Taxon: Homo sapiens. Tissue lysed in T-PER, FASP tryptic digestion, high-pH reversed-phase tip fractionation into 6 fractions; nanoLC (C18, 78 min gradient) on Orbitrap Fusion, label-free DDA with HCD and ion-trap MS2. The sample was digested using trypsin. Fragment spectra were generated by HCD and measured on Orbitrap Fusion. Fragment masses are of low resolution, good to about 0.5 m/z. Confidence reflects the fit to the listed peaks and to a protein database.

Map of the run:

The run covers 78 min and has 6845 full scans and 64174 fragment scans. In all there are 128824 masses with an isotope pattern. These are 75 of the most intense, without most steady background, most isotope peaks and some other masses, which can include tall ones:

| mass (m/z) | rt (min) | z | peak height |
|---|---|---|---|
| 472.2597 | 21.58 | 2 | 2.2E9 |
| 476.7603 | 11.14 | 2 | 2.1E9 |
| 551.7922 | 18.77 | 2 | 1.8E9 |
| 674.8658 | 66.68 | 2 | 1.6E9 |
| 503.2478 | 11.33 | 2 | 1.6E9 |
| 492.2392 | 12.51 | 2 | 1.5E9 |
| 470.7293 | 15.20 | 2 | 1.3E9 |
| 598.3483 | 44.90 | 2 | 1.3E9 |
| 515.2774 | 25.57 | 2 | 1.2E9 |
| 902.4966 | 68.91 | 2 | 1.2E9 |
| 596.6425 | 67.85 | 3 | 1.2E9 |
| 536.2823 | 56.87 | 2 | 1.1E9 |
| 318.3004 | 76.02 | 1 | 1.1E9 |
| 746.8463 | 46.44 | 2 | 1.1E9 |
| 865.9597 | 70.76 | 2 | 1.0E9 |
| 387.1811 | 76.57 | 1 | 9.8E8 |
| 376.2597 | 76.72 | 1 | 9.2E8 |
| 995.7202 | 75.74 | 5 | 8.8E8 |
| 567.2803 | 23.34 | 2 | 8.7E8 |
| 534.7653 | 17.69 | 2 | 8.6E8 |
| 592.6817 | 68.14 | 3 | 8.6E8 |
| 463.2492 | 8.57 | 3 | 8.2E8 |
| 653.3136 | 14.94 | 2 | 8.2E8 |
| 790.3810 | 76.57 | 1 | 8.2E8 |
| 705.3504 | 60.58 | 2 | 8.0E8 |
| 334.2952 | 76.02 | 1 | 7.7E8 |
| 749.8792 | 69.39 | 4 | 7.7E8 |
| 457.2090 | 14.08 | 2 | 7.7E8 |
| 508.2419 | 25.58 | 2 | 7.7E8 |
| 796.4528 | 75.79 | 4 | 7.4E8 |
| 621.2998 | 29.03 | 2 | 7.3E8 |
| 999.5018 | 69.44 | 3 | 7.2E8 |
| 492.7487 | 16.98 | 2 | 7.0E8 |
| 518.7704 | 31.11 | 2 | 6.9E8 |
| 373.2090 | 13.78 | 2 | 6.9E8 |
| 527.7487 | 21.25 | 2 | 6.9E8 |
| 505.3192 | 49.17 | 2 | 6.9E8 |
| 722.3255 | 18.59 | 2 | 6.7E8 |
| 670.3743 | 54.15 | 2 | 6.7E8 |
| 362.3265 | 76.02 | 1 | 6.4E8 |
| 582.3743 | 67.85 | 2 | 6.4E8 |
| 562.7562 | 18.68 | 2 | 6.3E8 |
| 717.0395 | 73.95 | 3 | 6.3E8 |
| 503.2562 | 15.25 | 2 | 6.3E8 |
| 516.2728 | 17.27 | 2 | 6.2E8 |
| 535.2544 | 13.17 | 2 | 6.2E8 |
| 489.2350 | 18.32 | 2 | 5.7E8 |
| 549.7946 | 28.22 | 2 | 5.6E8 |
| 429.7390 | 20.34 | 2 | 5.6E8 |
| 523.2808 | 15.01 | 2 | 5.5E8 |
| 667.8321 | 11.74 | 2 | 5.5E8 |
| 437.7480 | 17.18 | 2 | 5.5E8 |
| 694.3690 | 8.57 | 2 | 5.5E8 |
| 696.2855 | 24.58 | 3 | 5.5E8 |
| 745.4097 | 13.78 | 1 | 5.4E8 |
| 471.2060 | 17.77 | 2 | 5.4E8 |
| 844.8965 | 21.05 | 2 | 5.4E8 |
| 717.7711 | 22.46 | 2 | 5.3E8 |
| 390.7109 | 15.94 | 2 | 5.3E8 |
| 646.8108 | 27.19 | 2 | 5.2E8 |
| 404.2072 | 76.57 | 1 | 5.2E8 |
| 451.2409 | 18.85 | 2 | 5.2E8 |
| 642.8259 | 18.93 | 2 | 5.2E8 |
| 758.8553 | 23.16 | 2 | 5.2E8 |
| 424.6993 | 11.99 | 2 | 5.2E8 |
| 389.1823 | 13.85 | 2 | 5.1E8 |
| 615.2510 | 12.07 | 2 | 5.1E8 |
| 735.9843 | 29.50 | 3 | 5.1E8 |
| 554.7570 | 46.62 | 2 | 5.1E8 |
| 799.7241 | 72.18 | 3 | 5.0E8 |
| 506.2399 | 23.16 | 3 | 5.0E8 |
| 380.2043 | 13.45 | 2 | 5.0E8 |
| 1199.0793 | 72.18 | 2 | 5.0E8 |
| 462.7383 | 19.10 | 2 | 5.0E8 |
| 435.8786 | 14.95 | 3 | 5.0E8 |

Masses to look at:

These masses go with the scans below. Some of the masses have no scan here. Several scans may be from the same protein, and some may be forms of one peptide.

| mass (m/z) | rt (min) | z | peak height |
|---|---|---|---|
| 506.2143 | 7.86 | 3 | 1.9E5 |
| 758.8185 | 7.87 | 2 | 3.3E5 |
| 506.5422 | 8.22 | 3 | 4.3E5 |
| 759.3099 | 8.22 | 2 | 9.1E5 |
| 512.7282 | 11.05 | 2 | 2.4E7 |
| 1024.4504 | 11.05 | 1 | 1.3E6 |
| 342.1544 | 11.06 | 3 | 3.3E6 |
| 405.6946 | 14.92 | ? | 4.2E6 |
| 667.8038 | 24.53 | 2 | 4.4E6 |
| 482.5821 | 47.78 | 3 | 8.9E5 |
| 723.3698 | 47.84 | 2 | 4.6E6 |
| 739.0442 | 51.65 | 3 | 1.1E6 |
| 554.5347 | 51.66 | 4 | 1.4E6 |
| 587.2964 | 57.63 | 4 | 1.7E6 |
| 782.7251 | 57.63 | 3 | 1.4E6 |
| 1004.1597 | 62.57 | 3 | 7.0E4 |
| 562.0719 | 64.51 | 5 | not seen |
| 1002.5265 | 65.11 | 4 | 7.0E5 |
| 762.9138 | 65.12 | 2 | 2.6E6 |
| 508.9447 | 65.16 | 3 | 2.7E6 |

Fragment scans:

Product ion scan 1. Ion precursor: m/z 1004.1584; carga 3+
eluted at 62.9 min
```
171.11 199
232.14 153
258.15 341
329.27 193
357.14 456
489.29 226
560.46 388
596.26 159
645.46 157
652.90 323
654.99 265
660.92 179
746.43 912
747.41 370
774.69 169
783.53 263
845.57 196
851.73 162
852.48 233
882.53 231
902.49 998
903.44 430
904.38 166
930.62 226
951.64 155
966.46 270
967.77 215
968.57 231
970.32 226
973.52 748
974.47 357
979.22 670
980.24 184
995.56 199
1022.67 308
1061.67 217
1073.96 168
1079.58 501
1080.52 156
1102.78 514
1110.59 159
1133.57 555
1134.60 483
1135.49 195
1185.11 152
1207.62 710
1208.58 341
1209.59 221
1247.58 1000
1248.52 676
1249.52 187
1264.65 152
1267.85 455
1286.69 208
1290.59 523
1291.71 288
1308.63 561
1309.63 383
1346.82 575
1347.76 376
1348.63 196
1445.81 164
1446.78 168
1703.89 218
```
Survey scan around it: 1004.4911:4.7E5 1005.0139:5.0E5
Best hit: VAGVETQHGSIQTPC(cam)VVNC(cam)AGVWASAVGR
Chance of being right: 0.98
Close rivals: none
Source protein: Sarcosine dehydrogenase, mitochondrial (SARDH, Q9UL12)
Fragment annotation: 232.14 -> y2; 489.29 -> y5; 560.46 -> y6; 746.43 -> y7; 845.57 -> y8; 902.49 -> y9; 973.52 -> y10; 1133.57 -> y11; 1247.58 -> y12; 1346.82 -> y13; 1445.81 -> y14; 171.11 -> b2; 1079.58 -> b11; 1207.62 -> b12; 1308.63 -> b13; 654.99 -> b13(2+); 783.53 -> b15(2+); 882.53 -> b17(2+); 930.62 -> b18-H2O(2+); 966.46 -> b10 or y18(2+); 747.41 -> y7 M+1; 903.44 -> y9 M+1; 974.47 -> y10 M+1; 1080.52 -> b11 M+1; 1134.60 -> y11 M+1; 1208.58 -> b12 M+1; 1248.52 -> y12 M+1; 1309.63 -> b13 M+1; 1347.76 -> y13 M+1; 1446.78 -> y14 M+1

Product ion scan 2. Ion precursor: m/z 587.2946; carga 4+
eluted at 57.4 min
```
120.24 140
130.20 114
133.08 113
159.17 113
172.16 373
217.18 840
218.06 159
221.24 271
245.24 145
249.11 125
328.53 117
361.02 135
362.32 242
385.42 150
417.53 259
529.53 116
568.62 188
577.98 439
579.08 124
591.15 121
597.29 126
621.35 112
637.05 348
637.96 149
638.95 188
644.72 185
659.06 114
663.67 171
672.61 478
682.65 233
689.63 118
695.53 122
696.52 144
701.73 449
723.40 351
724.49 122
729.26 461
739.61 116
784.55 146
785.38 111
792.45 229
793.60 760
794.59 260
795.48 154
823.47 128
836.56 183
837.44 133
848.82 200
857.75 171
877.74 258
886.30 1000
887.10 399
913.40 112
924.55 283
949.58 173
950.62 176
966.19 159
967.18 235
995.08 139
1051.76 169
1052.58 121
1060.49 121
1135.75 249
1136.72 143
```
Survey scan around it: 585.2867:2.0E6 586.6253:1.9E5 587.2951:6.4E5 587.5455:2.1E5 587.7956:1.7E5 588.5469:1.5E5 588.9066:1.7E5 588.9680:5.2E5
Best hit: MLGGGC(cam)GQELAHWIIHGRPEK
Chance of being right: 0.99
Close rivals: none
Source protein: Sarcosine dehydrogenase, mitochondrial (SARDH, Q9UL12)
Fragment annotation: 723.40 -> y6; 362.32 -> y6(2+); 836.56 -> y7; 949.58 -> y8; 1135.75 -> y9; 637.05 -> y10(2+); 672.61 -> y11(2+); 729.26 -> y12(2+); 793.60 -> y13(2+); 857.75 -> y14(2+); 886.30 -> y15(2+); 591.15 -> y15(3+); 966.19 -> y16(2+); 682.65 -> y18(3+); 1051.76 -> y19(2+); 701.73 -> y19(3+); 245.24 -> b2; 597.29 -> b12-H2O(2+); 217.18 -> a2; 159.17 -> Imm-W; 724.49 -> y6 M+1; 1136.72 -> y9 M+1

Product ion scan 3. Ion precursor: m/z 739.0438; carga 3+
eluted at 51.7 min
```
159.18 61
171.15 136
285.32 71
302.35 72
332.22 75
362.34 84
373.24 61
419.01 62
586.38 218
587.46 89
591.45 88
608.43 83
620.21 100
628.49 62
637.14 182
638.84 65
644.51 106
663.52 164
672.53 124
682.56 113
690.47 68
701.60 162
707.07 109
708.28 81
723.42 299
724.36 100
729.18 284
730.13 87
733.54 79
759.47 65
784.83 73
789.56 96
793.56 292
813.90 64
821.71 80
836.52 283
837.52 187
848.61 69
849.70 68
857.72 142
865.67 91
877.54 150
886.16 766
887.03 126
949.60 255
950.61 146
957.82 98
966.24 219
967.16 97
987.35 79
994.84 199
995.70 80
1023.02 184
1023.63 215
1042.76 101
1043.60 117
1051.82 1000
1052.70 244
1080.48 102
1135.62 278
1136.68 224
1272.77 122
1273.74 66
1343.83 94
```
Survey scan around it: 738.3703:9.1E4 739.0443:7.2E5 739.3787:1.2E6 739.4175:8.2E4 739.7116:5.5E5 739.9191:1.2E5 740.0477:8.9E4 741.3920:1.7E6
Against scan 2, this peptide measures about 131.04 Da lighter. Recurring here: scan 2's y12(2+), y13(2+), y14(2+), y15(2+), y16(2+), y18(3+), y19(2+) and y19(3+).
Best hit: LGGGC(cam)GQELAHWIIHGRPEK
Chance of being right: 0.99
Close rivals: none
Source protein: Sarcosine dehydrogenase, mitochondrial (SARDH, Q9UL12)
Fragment annotation: 373.24 -> y3; 586.38 -> y5; 723.42 -> y6; 362.34 -> y6(2+); 836.52 -> y7; 949.60 -> y8; 1135.62 -> y9; 1272.77 -> y10; 637.14 -> y10(2+); 1343.83 -> y11; 672.53 -> y11(2+); 729.18 -> y12(2+); 793.56 -> y13(2+); 857.72 -> y14(2+); 886.16 -> y15(2+); 966.24 -> y16(2+); 644.51 -> y16(3+); 994.84 -> y17(2+); 1023.02 -> y18(2+); 682.56 -> y18(3+); 1051.82 -> y19(2+); 701.60 -> y19(3+); 171.15 -> b2; 285.32 -> b4; 759.47 -> b8; 1080.48 -> b11; 848.61 -> y14-H2O(2+); 1042.76 -> y19-H2O(2+); 663.52 -> y11-H2O(2+) or y17(3+); 159.18 -> Imm-W; 587.46 -> y5 M+1; 724.36 -> y6 M+1; 837.52 -> y7 M+1; 950.61 -> y8 M+1; 1136.68 -> y9 M+1; 1273.74 -> y10 M+1

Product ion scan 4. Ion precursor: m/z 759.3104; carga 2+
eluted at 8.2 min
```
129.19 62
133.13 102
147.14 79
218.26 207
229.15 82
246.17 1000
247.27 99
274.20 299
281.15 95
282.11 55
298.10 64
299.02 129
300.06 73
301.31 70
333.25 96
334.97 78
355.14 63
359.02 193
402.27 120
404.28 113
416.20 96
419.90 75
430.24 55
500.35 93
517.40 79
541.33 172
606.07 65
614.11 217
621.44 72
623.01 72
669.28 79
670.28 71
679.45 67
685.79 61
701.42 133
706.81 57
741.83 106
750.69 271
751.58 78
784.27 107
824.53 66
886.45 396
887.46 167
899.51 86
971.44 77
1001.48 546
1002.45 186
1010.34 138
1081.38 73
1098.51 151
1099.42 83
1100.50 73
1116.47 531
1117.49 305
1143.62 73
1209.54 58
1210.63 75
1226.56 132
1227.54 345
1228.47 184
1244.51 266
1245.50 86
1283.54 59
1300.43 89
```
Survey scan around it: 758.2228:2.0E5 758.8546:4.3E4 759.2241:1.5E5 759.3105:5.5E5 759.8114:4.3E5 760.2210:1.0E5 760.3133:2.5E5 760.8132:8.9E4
Best hit: C(cam)LQDN(deam)GQC(cam)HADAK
Chance of being right: 0.90
Close rivals: C(cam)LQDNGQ(deam)C(cam)HADAK - 0.05
Too few site-determining ions to place the modification firmly.
Source protein: Stabilin-2 (STAB2, Q8WWQ8)
Fragment annotation, assuming the first: 147.14 -> y1; 218.26 -> y2; 333.25 -> y3; 404.28 -> y4; 541.33 -> y5; 701.42 -> y6; 886.45 -> y8; 1001.48 -> y9; 1116.47 -> y10; 1244.51 -> y11; 623.01 -> y11(2+); 679.45 -> y12(2+); 274.20 -> b2; 402.27 -> b3; 517.40 -> b4; 1300.43 -> b11; 129.19 -> y1-H2O; 1098.51 -> y10-H2O; 1226.56 -> y11-H2O; 1227.54 -> y11-NH3; 500.35 -> b4-NH3; 1283.54 -> b11-NH3; 133.13 -> a1; 246.17 -> a2; 750.69 -> precursor-H2O(2+); 887.46 -> y8 M+1; 1002.45 -> y9 M+1; 1099.42 -> y10-H2O M+1; 1117.49 -> y10 M+1; 1228.47 -> y11-NH3 M+1; 1245.50 -> y11 M+1

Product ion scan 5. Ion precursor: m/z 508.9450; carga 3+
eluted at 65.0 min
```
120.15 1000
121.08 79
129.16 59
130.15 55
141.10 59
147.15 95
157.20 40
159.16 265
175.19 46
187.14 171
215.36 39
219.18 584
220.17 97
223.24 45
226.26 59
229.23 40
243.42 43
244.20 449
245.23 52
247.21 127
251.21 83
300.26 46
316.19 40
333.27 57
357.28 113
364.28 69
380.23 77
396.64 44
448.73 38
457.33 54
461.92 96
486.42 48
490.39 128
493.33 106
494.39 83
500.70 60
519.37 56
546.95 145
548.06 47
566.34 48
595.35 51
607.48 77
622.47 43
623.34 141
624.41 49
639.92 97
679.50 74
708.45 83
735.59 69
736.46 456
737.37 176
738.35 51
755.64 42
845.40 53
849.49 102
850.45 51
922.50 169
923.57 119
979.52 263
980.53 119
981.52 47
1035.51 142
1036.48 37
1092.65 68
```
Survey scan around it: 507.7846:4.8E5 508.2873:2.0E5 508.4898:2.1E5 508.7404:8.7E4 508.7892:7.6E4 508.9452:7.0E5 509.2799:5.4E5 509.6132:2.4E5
Best hit: FVGELGWELHIPK
Chance of being right: 0.99
Close rivals: none
Source protein: Sarcosine dehydrogenase, mitochondrial (SARDH, Q9UL12)
Fragment annotation: 147.15 -> y1; 244.20 -> y2; 357.28 -> y3; 607.48 -> y5; 736.46 -> y6; 922.50 -> y7; 461.92 -> y7(2+); 979.52 -> y8; 490.39 -> y8(2+); 1092.65 -> y9; 546.95 -> y9(2+); 639.92 -> y11(2+); 247.21 -> b2; 129.16 -> y1-H2O; 226.26 -> y2-H2O; 229.23 -> b2-H2O; 219.18 -> a2; 120.15 -> Imm-F; 159.16 -> Imm-W; 737.37 -> y6 M+1; 923.57 -> y7 M+1; 980.53 -> y8 M+1

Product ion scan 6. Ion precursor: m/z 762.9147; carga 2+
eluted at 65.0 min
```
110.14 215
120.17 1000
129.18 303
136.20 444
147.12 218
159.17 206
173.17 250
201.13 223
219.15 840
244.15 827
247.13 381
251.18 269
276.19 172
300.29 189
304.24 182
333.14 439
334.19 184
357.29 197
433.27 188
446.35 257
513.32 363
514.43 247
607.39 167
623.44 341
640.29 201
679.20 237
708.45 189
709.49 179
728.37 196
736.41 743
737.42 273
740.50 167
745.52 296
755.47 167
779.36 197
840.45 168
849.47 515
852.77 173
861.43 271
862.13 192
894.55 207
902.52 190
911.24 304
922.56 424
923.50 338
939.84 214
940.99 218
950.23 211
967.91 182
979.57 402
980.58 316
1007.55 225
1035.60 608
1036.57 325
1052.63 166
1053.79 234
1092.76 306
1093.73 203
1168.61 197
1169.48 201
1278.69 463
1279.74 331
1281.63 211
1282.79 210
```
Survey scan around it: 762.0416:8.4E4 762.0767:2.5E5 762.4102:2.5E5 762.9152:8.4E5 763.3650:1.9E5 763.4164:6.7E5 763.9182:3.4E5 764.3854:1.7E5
The same neutral mass as scan 5, at another charge and at about the same time. The peaks in common include scan 5's y1, y2, y3, y5, y6, y7, y8 and y9.
Best hit: FVGELGWELHIPK
Chance of being right: 0.99
Close rivals: none
Source protein: Sarcosine dehydrogenase, mitochondrial (SARDH, Q9UL12)
Fragment annotation: 147.12 -> y1; 244.15 -> y2; 357.29 -> y3; 607.39 -> y5; 736.41 -> y6; 922.56 -> y7; 979.57 -> y8; 1092.76 -> y9; 1278.69 -> y11; 247.13 -> b2; 304.24 -> b3; 433.27 -> b4; 1168.61 -> b10; 1281.63 -> b11; 129.18 -> y1-H2O; 219.15 -> a2; 276.19 -> a3; 110.14 -> Imm-H; 159.17 -> Imm-W; 737.42 -> y6 M+1; 980.58 -> y8 M+1; 1093.73 -> y9 M+1; 1279.74 -> y11 M+1; 1282.79 -> b11 M+1

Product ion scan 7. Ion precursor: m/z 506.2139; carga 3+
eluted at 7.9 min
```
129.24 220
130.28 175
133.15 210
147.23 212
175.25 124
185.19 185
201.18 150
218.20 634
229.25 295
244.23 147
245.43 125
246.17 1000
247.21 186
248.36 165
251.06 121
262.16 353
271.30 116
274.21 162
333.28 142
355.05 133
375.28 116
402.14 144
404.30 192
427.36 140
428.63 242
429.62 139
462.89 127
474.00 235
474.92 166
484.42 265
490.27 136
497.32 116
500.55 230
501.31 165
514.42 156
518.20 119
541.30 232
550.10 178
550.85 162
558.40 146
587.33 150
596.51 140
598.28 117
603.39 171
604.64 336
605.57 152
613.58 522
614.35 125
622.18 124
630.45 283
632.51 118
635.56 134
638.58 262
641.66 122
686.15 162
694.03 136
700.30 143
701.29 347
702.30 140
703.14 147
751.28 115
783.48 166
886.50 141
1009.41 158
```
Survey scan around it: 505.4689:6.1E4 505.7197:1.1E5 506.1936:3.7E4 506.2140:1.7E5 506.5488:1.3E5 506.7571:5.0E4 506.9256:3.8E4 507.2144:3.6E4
Compared with scan 4, this peptide measures about 0.99 Da lighter. The peaks in common include that scan's b3, y1, y2, y3, y4, y5, y6 and y8.
Best hit: C(cam)LQDNGQC(cam)HADAK
Chance of being right: 0.99
Close rivals: none
Source protein: Stabilin-2 (STAB2, Q8WWQ8)
Fragment annotation: 147.23 -> y1; 218.20 -> y2; 333.28 -> y3; 404.30 -> y4; 541.30 -> y5; 701.29 -> y6; 886.50 -> y8; 558.40 -> y10(2+); 274.21 -> b2; 402.14 -> b3; 201.18 -> y2-NH3; 133.15 -> a1; 246.17 -> a2; 271.30 -> y5(2+) or y7-H2O(3+); 702.30 -> y6 M+1

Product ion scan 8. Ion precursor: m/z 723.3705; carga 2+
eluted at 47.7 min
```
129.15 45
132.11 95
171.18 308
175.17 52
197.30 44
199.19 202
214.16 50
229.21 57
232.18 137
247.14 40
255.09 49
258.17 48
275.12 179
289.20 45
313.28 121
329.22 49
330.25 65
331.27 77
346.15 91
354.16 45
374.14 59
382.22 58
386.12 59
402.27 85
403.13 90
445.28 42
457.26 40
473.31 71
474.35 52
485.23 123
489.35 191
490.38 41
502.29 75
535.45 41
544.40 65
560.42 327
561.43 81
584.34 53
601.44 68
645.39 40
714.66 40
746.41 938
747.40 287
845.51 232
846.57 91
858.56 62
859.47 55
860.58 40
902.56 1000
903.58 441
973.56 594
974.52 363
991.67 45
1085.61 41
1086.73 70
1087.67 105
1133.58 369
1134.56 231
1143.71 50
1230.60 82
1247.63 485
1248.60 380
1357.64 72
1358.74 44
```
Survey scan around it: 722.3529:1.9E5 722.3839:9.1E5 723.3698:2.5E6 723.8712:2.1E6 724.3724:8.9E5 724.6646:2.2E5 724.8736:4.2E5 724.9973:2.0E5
Against scan 1, the neutral mass is about 1564.73 Da lighter. Recurring here: that scan's y5, y6, y7, y8, y9, y10, y11 and y12.
Best hit: VVNC(cam)AGVWASAVGR
Chance of being right: 0.99
Close rivals: none
Source protein: Sarcosine dehydrogenase, mitochondrial (SARDH, Q9UL12)
Fragment annotation: 175.17 -> y1; 232.18 -> y2; 331.27 -> y3; 402.27 -> y4; 489.35 -> y5; 560.42 -> y6; 746.41 -> y7; 845.51 -> y8; 902.56 -> y9; 973.56 -> y10; 1133.58 -> y11; 1247.63 -> y12; 199.19 -> b2; 473.31 -> b4; 544.40 -> b5; 601.44 -> b6; 214.16 -> y2-H2O; 1230.60 -> y12-NH3; 584.34 -> b6-NH3; 171.18 -> a2; 445.28 -> a4; 858.56 -> a8; 1087.67 -> a11; 313.28 -> b3 or y3-H2O; 490.38 -> y5 M+1; 561.43 -> y6 M+1; 747.40 -> y7 M+1; 846.57 -> y8 M+1; 903.58 -> y9 M+1; 974.52 -> y10 M+1; 1134.56 -> y11 M+1; 1248.60 -> y12 M+1

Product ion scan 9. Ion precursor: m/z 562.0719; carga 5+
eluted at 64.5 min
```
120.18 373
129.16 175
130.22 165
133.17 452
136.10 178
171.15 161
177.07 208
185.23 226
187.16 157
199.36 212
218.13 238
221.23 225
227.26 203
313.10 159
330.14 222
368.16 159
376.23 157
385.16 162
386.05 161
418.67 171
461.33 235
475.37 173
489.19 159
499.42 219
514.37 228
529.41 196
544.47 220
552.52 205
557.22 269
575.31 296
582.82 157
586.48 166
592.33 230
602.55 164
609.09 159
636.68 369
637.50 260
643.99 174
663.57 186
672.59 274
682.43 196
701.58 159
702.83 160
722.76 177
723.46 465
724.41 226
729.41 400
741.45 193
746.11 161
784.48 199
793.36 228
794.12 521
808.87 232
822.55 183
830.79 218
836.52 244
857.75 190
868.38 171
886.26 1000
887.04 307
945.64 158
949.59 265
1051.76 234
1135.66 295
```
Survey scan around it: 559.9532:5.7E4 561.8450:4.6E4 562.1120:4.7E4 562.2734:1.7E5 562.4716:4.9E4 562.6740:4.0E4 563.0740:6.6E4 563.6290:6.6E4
Against scan 2, the neutral mass is about 460.17 Da heavier. Shared peaks include that scan's y6, y7, y8, y9, y11(2+), y14(2+), y15(2+) and y19(2+).
Best hit: NSAGMMLGGGC(cam)GQELAHWIIHGRPEK
Chance of being right: 0.99
Close rivals: none
Source protein: Sarcosine dehydrogenase, mitochondrial (SARDH, Q9UL12)
Fragment annotation: 187.16 -> y3(2+); 529.41 -> y4; 586.48 -> y5; 723.46 -> y6; 836.52 -> y7; 949.59 -> y8; 475.37 -> y8(2+); 1135.66 -> y9; 672.59 -> y11(2+); 857.75 -> y14(2+); 886.26 -> y15(2+); 1051.76 -> y19(2+); 330.14 -> b4; 461.33 -> b5; 592.33 -> b6; 129.16 -> y1-H2O; 724.41 -> y6 M+1

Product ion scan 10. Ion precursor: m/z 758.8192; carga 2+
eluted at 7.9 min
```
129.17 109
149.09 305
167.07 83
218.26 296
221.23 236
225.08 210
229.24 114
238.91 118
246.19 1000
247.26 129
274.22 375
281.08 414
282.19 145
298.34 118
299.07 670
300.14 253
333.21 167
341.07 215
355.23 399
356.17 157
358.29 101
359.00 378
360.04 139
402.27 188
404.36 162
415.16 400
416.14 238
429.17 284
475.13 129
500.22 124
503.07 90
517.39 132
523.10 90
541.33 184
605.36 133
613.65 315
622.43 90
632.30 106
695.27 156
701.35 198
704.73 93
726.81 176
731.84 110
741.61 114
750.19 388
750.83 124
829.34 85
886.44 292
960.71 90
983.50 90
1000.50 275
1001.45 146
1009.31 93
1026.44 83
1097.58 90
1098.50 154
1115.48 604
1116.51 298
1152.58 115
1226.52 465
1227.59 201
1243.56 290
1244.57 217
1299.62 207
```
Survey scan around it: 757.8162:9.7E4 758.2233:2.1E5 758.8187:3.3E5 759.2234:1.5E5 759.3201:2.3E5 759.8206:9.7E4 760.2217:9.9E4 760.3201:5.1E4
Same neutral mass as scan 7, in a different charge state and at about the same time. The peaks in common include scan 7's b2, b3, y2, y3, y4, y5, y6 and y8.
Best hit: C(cam)LQDNGQC(cam)HADAK
Chance of being right: 0.99
Close rivals: none
Source protein: Stabilin-2 (STAB2, Q8WWQ8)
Fragment annotation: 218.26 -> y2; 333.21 -> y3; 404.36 -> y4; 541.33 -> y5; 701.35 -> y6; 829.34 -> y7; 415.16 -> y7(2+); 886.44 -> y8; 1000.50 -> y9; 1115.48 -> y10; 1243.56 -> y11; 622.43 -> y11(2+); 274.22 -> b2; 402.27 -> b3; 517.39 -> b4; 1299.62 -> b11; 129.17 -> y1-H2O; 983.50 -> y9-NH3; 1098.50 -> y10-NH3; 1226.52 -> y11-NH3; 500.22 -> b4-NH3; 246.19 -> a2; 750.19 -> precursor-H2O(2+); 1001.45 -> y9 M+1; 1116.51 -> y10 M+1; 1227.59 -> y11-NH3 M+1; 1244.57 -> y11 M+1

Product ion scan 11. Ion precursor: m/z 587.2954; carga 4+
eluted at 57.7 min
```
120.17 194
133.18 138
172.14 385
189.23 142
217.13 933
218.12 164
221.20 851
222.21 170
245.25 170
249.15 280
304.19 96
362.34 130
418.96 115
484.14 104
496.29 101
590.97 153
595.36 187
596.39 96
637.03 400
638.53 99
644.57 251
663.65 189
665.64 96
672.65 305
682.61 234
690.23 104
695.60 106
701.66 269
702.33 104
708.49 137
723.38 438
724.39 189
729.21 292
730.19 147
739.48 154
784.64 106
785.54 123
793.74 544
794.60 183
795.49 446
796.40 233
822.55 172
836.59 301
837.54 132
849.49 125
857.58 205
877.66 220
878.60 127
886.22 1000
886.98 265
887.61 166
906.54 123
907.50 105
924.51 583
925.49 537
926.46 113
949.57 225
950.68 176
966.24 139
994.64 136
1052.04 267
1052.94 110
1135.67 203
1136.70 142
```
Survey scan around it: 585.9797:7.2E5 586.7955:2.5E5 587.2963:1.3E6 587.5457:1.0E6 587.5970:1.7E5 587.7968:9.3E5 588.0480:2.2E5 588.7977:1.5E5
The same precursor as scan 2 and at about the same time. The peaks in common include that scan's y11(2+), y12(2+), y13(2+), y14(2+), y15(2+), y16(2+), y18(3+) and y19(3+).
Best hit: MLGGGC(cam)GQELAHWIIHGRPEK
Chance of being right: 0.99
Close rivals: none
Source protein: Sarcosine dehydrogenase, mitochondrial (SARDH, Q9UL12)
Fragment annotation: 723.38 -> y6; 362.34 -> y6(2+); 836.59 -> y7; 949.57 -> y8; 1135.67 -> y9; 637.03 -> y10(2+); 672.65 -> y11(2+); 729.21 -> y12(2+); 793.74 -> y13(2+); 857.58 -> y14(2+); 886.22 -> y15(2+); 966.24 -> y16(2+); 644.57 -> y16(3+); 994.64 -> y17(2+); 682.61 -> y18(3+); 701.66 -> y19(3+); 245.25 -> b2; 217.13 -> a2; 663.65 -> y17(3+) or y11-H2O(2+); 724.39 -> y6 M+1; 837.54 -> y7 M+1; 1136.70 -> y9 M+1

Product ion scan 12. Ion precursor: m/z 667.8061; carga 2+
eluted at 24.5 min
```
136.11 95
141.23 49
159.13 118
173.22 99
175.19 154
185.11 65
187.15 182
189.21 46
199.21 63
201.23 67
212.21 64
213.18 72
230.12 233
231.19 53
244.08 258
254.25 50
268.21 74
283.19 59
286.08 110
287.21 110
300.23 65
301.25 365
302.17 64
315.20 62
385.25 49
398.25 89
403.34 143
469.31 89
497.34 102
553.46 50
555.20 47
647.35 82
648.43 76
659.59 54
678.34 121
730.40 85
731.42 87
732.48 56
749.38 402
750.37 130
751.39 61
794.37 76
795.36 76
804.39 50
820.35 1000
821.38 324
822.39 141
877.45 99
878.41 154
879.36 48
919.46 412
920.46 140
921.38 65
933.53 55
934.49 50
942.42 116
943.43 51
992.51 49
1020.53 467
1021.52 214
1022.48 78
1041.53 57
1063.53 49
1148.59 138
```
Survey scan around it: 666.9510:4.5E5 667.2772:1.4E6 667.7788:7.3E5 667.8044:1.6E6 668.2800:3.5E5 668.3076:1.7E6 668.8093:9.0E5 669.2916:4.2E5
Best hit: GEGATVAAC(cam)DLDR
Chance of being right: 0.99
Close rivals: none
Source protein: (3R)-3-hydroxyacyl-CoA dehydrogenase (HSD17B8, Q92506)
Fragment annotation: 175.19 -> y1; 403.34 -> y3; 678.34 -> y5; 749.38 -> y6; 820.35 -> y7; 919.46 -> y8; 1020.53 -> y9; 1148.59 -> y11; 187.15 -> b2; 244.08 -> b3; 315.20 -> b4; 385.25 -> y3-H2O; 731.42 -> y6-H2O; 398.25 -> b5-H2O; 497.34 -> b6-H2O; 159.13 -> a2; 287.21 -> a4; 750.37 -> y6 M+1; 821.38 -> y7 M+1; 920.46 -> y8 M+1; 1021.52 -> y9 M+1

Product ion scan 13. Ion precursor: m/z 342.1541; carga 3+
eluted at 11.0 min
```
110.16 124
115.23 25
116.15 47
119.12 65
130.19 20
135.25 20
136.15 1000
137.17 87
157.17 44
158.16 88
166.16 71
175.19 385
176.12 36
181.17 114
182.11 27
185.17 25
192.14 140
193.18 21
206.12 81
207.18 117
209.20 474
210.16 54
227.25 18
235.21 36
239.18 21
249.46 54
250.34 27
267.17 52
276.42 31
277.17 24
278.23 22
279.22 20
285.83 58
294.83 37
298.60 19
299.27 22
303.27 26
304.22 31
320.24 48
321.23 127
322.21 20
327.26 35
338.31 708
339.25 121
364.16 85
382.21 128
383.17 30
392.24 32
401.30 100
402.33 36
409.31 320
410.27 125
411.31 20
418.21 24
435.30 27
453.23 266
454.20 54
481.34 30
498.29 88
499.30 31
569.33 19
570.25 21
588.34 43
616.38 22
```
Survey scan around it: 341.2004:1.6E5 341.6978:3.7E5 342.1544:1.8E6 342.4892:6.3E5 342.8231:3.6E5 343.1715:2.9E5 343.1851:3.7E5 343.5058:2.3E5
Best hit: AHEDYAYR
Chance of being right: 0.98
Close rivals: none
Source protein: Sarcosine dehydrogenase, mitochondrial (SARDH, Q9UL12)
Fragment annotation: 175.19 -> y1; 338.31 -> y2; 409.31 -> y3; 209.20 -> b2; 453.23 -> b4; 616.38 -> b5; 157.17 -> y1-H2O; 158.16 -> y1-NH3; 392.24 -> y3-NH3; 181.17 -> a2; 321.23 -> y2-NH3 or b3-NH3; 110.16 -> Imm-H; 136.15 -> Imm-Y; 410.27 -> y3 M+1; 454.20 -> b4 M+1

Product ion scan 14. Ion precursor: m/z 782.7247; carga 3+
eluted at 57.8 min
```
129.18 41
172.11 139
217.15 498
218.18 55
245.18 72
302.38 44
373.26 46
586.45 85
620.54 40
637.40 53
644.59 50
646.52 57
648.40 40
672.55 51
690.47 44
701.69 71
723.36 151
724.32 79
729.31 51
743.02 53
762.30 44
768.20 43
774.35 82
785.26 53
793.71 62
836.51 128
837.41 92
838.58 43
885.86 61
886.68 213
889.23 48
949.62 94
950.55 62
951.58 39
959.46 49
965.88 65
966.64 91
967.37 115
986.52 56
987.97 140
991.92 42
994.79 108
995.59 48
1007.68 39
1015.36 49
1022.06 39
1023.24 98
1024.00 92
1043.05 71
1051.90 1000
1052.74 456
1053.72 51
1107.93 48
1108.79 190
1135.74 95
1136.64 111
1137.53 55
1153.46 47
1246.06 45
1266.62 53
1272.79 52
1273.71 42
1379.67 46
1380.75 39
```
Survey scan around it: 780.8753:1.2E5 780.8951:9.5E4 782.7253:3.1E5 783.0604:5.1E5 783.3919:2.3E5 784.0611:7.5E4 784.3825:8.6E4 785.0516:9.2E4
The same neutral mass as scan 11, at another charge and at about the same time. The peaks in common include scan 11's b2, y6, y7, y8, y9, y11(2+), y13(2+) and y17(2+).
Best hit: MLGGGC(cam)GQELAHWIIHGRPEK
Chance of being right: 0.99
Close rivals: none
Source protein: Sarcosine dehydrogenase, mitochondrial (SARDH, Q9UL12)
Fragment annotation: 373.26 -> y3; 586.45 -> y5; 723.36 -> y6; 836.51 -> y7; 949.62 -> y8; 1135.74 -> y9; 1272.79 -> y10; 672.55 -> y11(2+); 793.71 -> y13(2+); 994.79 -> y17(2+); 1023.24 -> y18(2+); 1051.90 -> y19(2+); 245.18 -> b2; 987.97 -> b18(2+); 129.18 -> y1-H2O; 1379.67 -> b13-H2O; 217.15 -> a2; 724.32 -> y6 M+1; 950.55 -> y8 M+1; 1273.71 -> y10 M+1; 1380.75 -> b13-H2O M+1

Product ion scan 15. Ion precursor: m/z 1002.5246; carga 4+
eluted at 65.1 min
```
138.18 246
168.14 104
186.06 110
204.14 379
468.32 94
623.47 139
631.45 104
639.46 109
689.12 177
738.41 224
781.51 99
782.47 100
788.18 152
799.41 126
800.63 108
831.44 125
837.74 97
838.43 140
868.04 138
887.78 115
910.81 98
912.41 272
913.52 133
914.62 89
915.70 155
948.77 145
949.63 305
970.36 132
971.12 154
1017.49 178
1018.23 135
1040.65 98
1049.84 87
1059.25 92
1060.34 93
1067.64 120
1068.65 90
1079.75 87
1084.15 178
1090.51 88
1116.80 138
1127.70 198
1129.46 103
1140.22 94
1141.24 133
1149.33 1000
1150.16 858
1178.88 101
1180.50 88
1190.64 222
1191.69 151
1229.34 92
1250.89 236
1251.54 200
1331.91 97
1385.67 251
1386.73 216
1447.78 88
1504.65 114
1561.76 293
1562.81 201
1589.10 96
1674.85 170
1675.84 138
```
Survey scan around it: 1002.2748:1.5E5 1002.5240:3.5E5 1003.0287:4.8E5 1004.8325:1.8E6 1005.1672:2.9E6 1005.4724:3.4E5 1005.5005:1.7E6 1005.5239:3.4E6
Best hit: EGQGTSVVAQGPSRPLPSTANVVVIGGGSLGC(cam)QTLYHLAK isolated at M+1
Chance of being right: 0.80
Close rivals: EGQGTSVVAQGPSRPLPSTAN(deam)VVVIGGGSLGC(cam)QTLYHLAK - 0.05
Source protein: Sarcosine dehydrogenase, mitochondrial (SARDH, Q9UL12)
Fragment annotation, assuming the first: 468.32 -> y4; 631.45 -> y5; 1190.64 -> y10; 1447.78 -> y13; 1504.65 -> y14; 1561.76 -> y15; 781.51 -> y15(2+); 1674.85 -> y16; 1129.46 -> y22(2+); 1017.49 -> y30(3+); 1178.88 -> y35(3+); 831.44 -> b17(2+); 1018.23 -> b21(2+); 1067.64 -> b22(2+); 1251.54 -> b26(2+); 1180.50 -> b13-H2O; 1116.80 -> y33(3+) or b23(2+); 1191.69 -> y10 M+1; 1562.81 -> y15 M+1; 1675.84 -> y16 M+1

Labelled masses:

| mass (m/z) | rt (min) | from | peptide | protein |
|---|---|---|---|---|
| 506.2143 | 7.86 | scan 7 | C(cam)LQDNGQC(cam)HADAK | STAB2 |
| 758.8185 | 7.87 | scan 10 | C(cam)LQDNGQC(cam)HADAK | STAB2 |
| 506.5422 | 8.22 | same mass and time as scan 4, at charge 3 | C(cam)LQDN(deam)GQC(cam)HADAK (site uncertain) | STAB2 |
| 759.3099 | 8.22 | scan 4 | C(cam)LQDN(deam)GQC(cam)HADAK (site uncertain) | STAB2 |
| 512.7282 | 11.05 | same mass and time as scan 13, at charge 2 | AHEDYAYR | SARDH |
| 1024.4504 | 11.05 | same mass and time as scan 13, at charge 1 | AHEDYAYR | SARDH |
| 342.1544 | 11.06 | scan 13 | AHEDYAYR | SARDH |
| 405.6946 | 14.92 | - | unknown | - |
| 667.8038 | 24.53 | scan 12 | GEGATVAAC(cam)DLDR | HSD17B8 |
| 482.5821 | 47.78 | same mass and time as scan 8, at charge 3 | VVNC(cam)AGVWASAVGR | SARDH |
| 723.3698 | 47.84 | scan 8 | VVNC(cam)AGVWASAVGR | SARDH |
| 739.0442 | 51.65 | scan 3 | LGGGC(cam)GQELAHWIIHGRPEK | SARDH |
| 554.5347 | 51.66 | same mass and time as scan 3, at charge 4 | LGGGC(cam)GQELAHWIIHGRPEK | SARDH |
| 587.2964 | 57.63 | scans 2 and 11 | MLGGGC(cam)GQELAHWIIHGRPEK | SARDH |
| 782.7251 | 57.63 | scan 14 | MLGGGC(cam)GQELAHWIIHGRPEK | SARDH |
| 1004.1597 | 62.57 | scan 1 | VAGVETQHGSIQTPC(cam)VVNC(cam)AGVWASAVGR | SARDH |
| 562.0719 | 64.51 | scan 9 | NSAGMMLGGGC(cam)GQELAHWIIHGRPEK | SARDH |
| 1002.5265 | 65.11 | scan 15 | EGQGTSVVAQGPSRPLPSTANVVVIGGGSLGC(cam)QTLYHLAK isolated at M+1 (modification uncertain) | SARDH |
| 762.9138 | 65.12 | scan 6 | FVGELGWELHIPK | SARDH |
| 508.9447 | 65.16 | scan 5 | FVGELGWELHIPK | SARDH |

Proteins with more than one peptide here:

- Scans 1, 2, 3, 5, 6, 8, 9, 11, 13, 14 and 15: 8 peptides of Sarcosine dehydrogenase, mitochondrial (SARDH, Q9UL12). These scans cover residues 48-87, 252-280, 410-435, 532-539 and 729-741 of its 918 residues.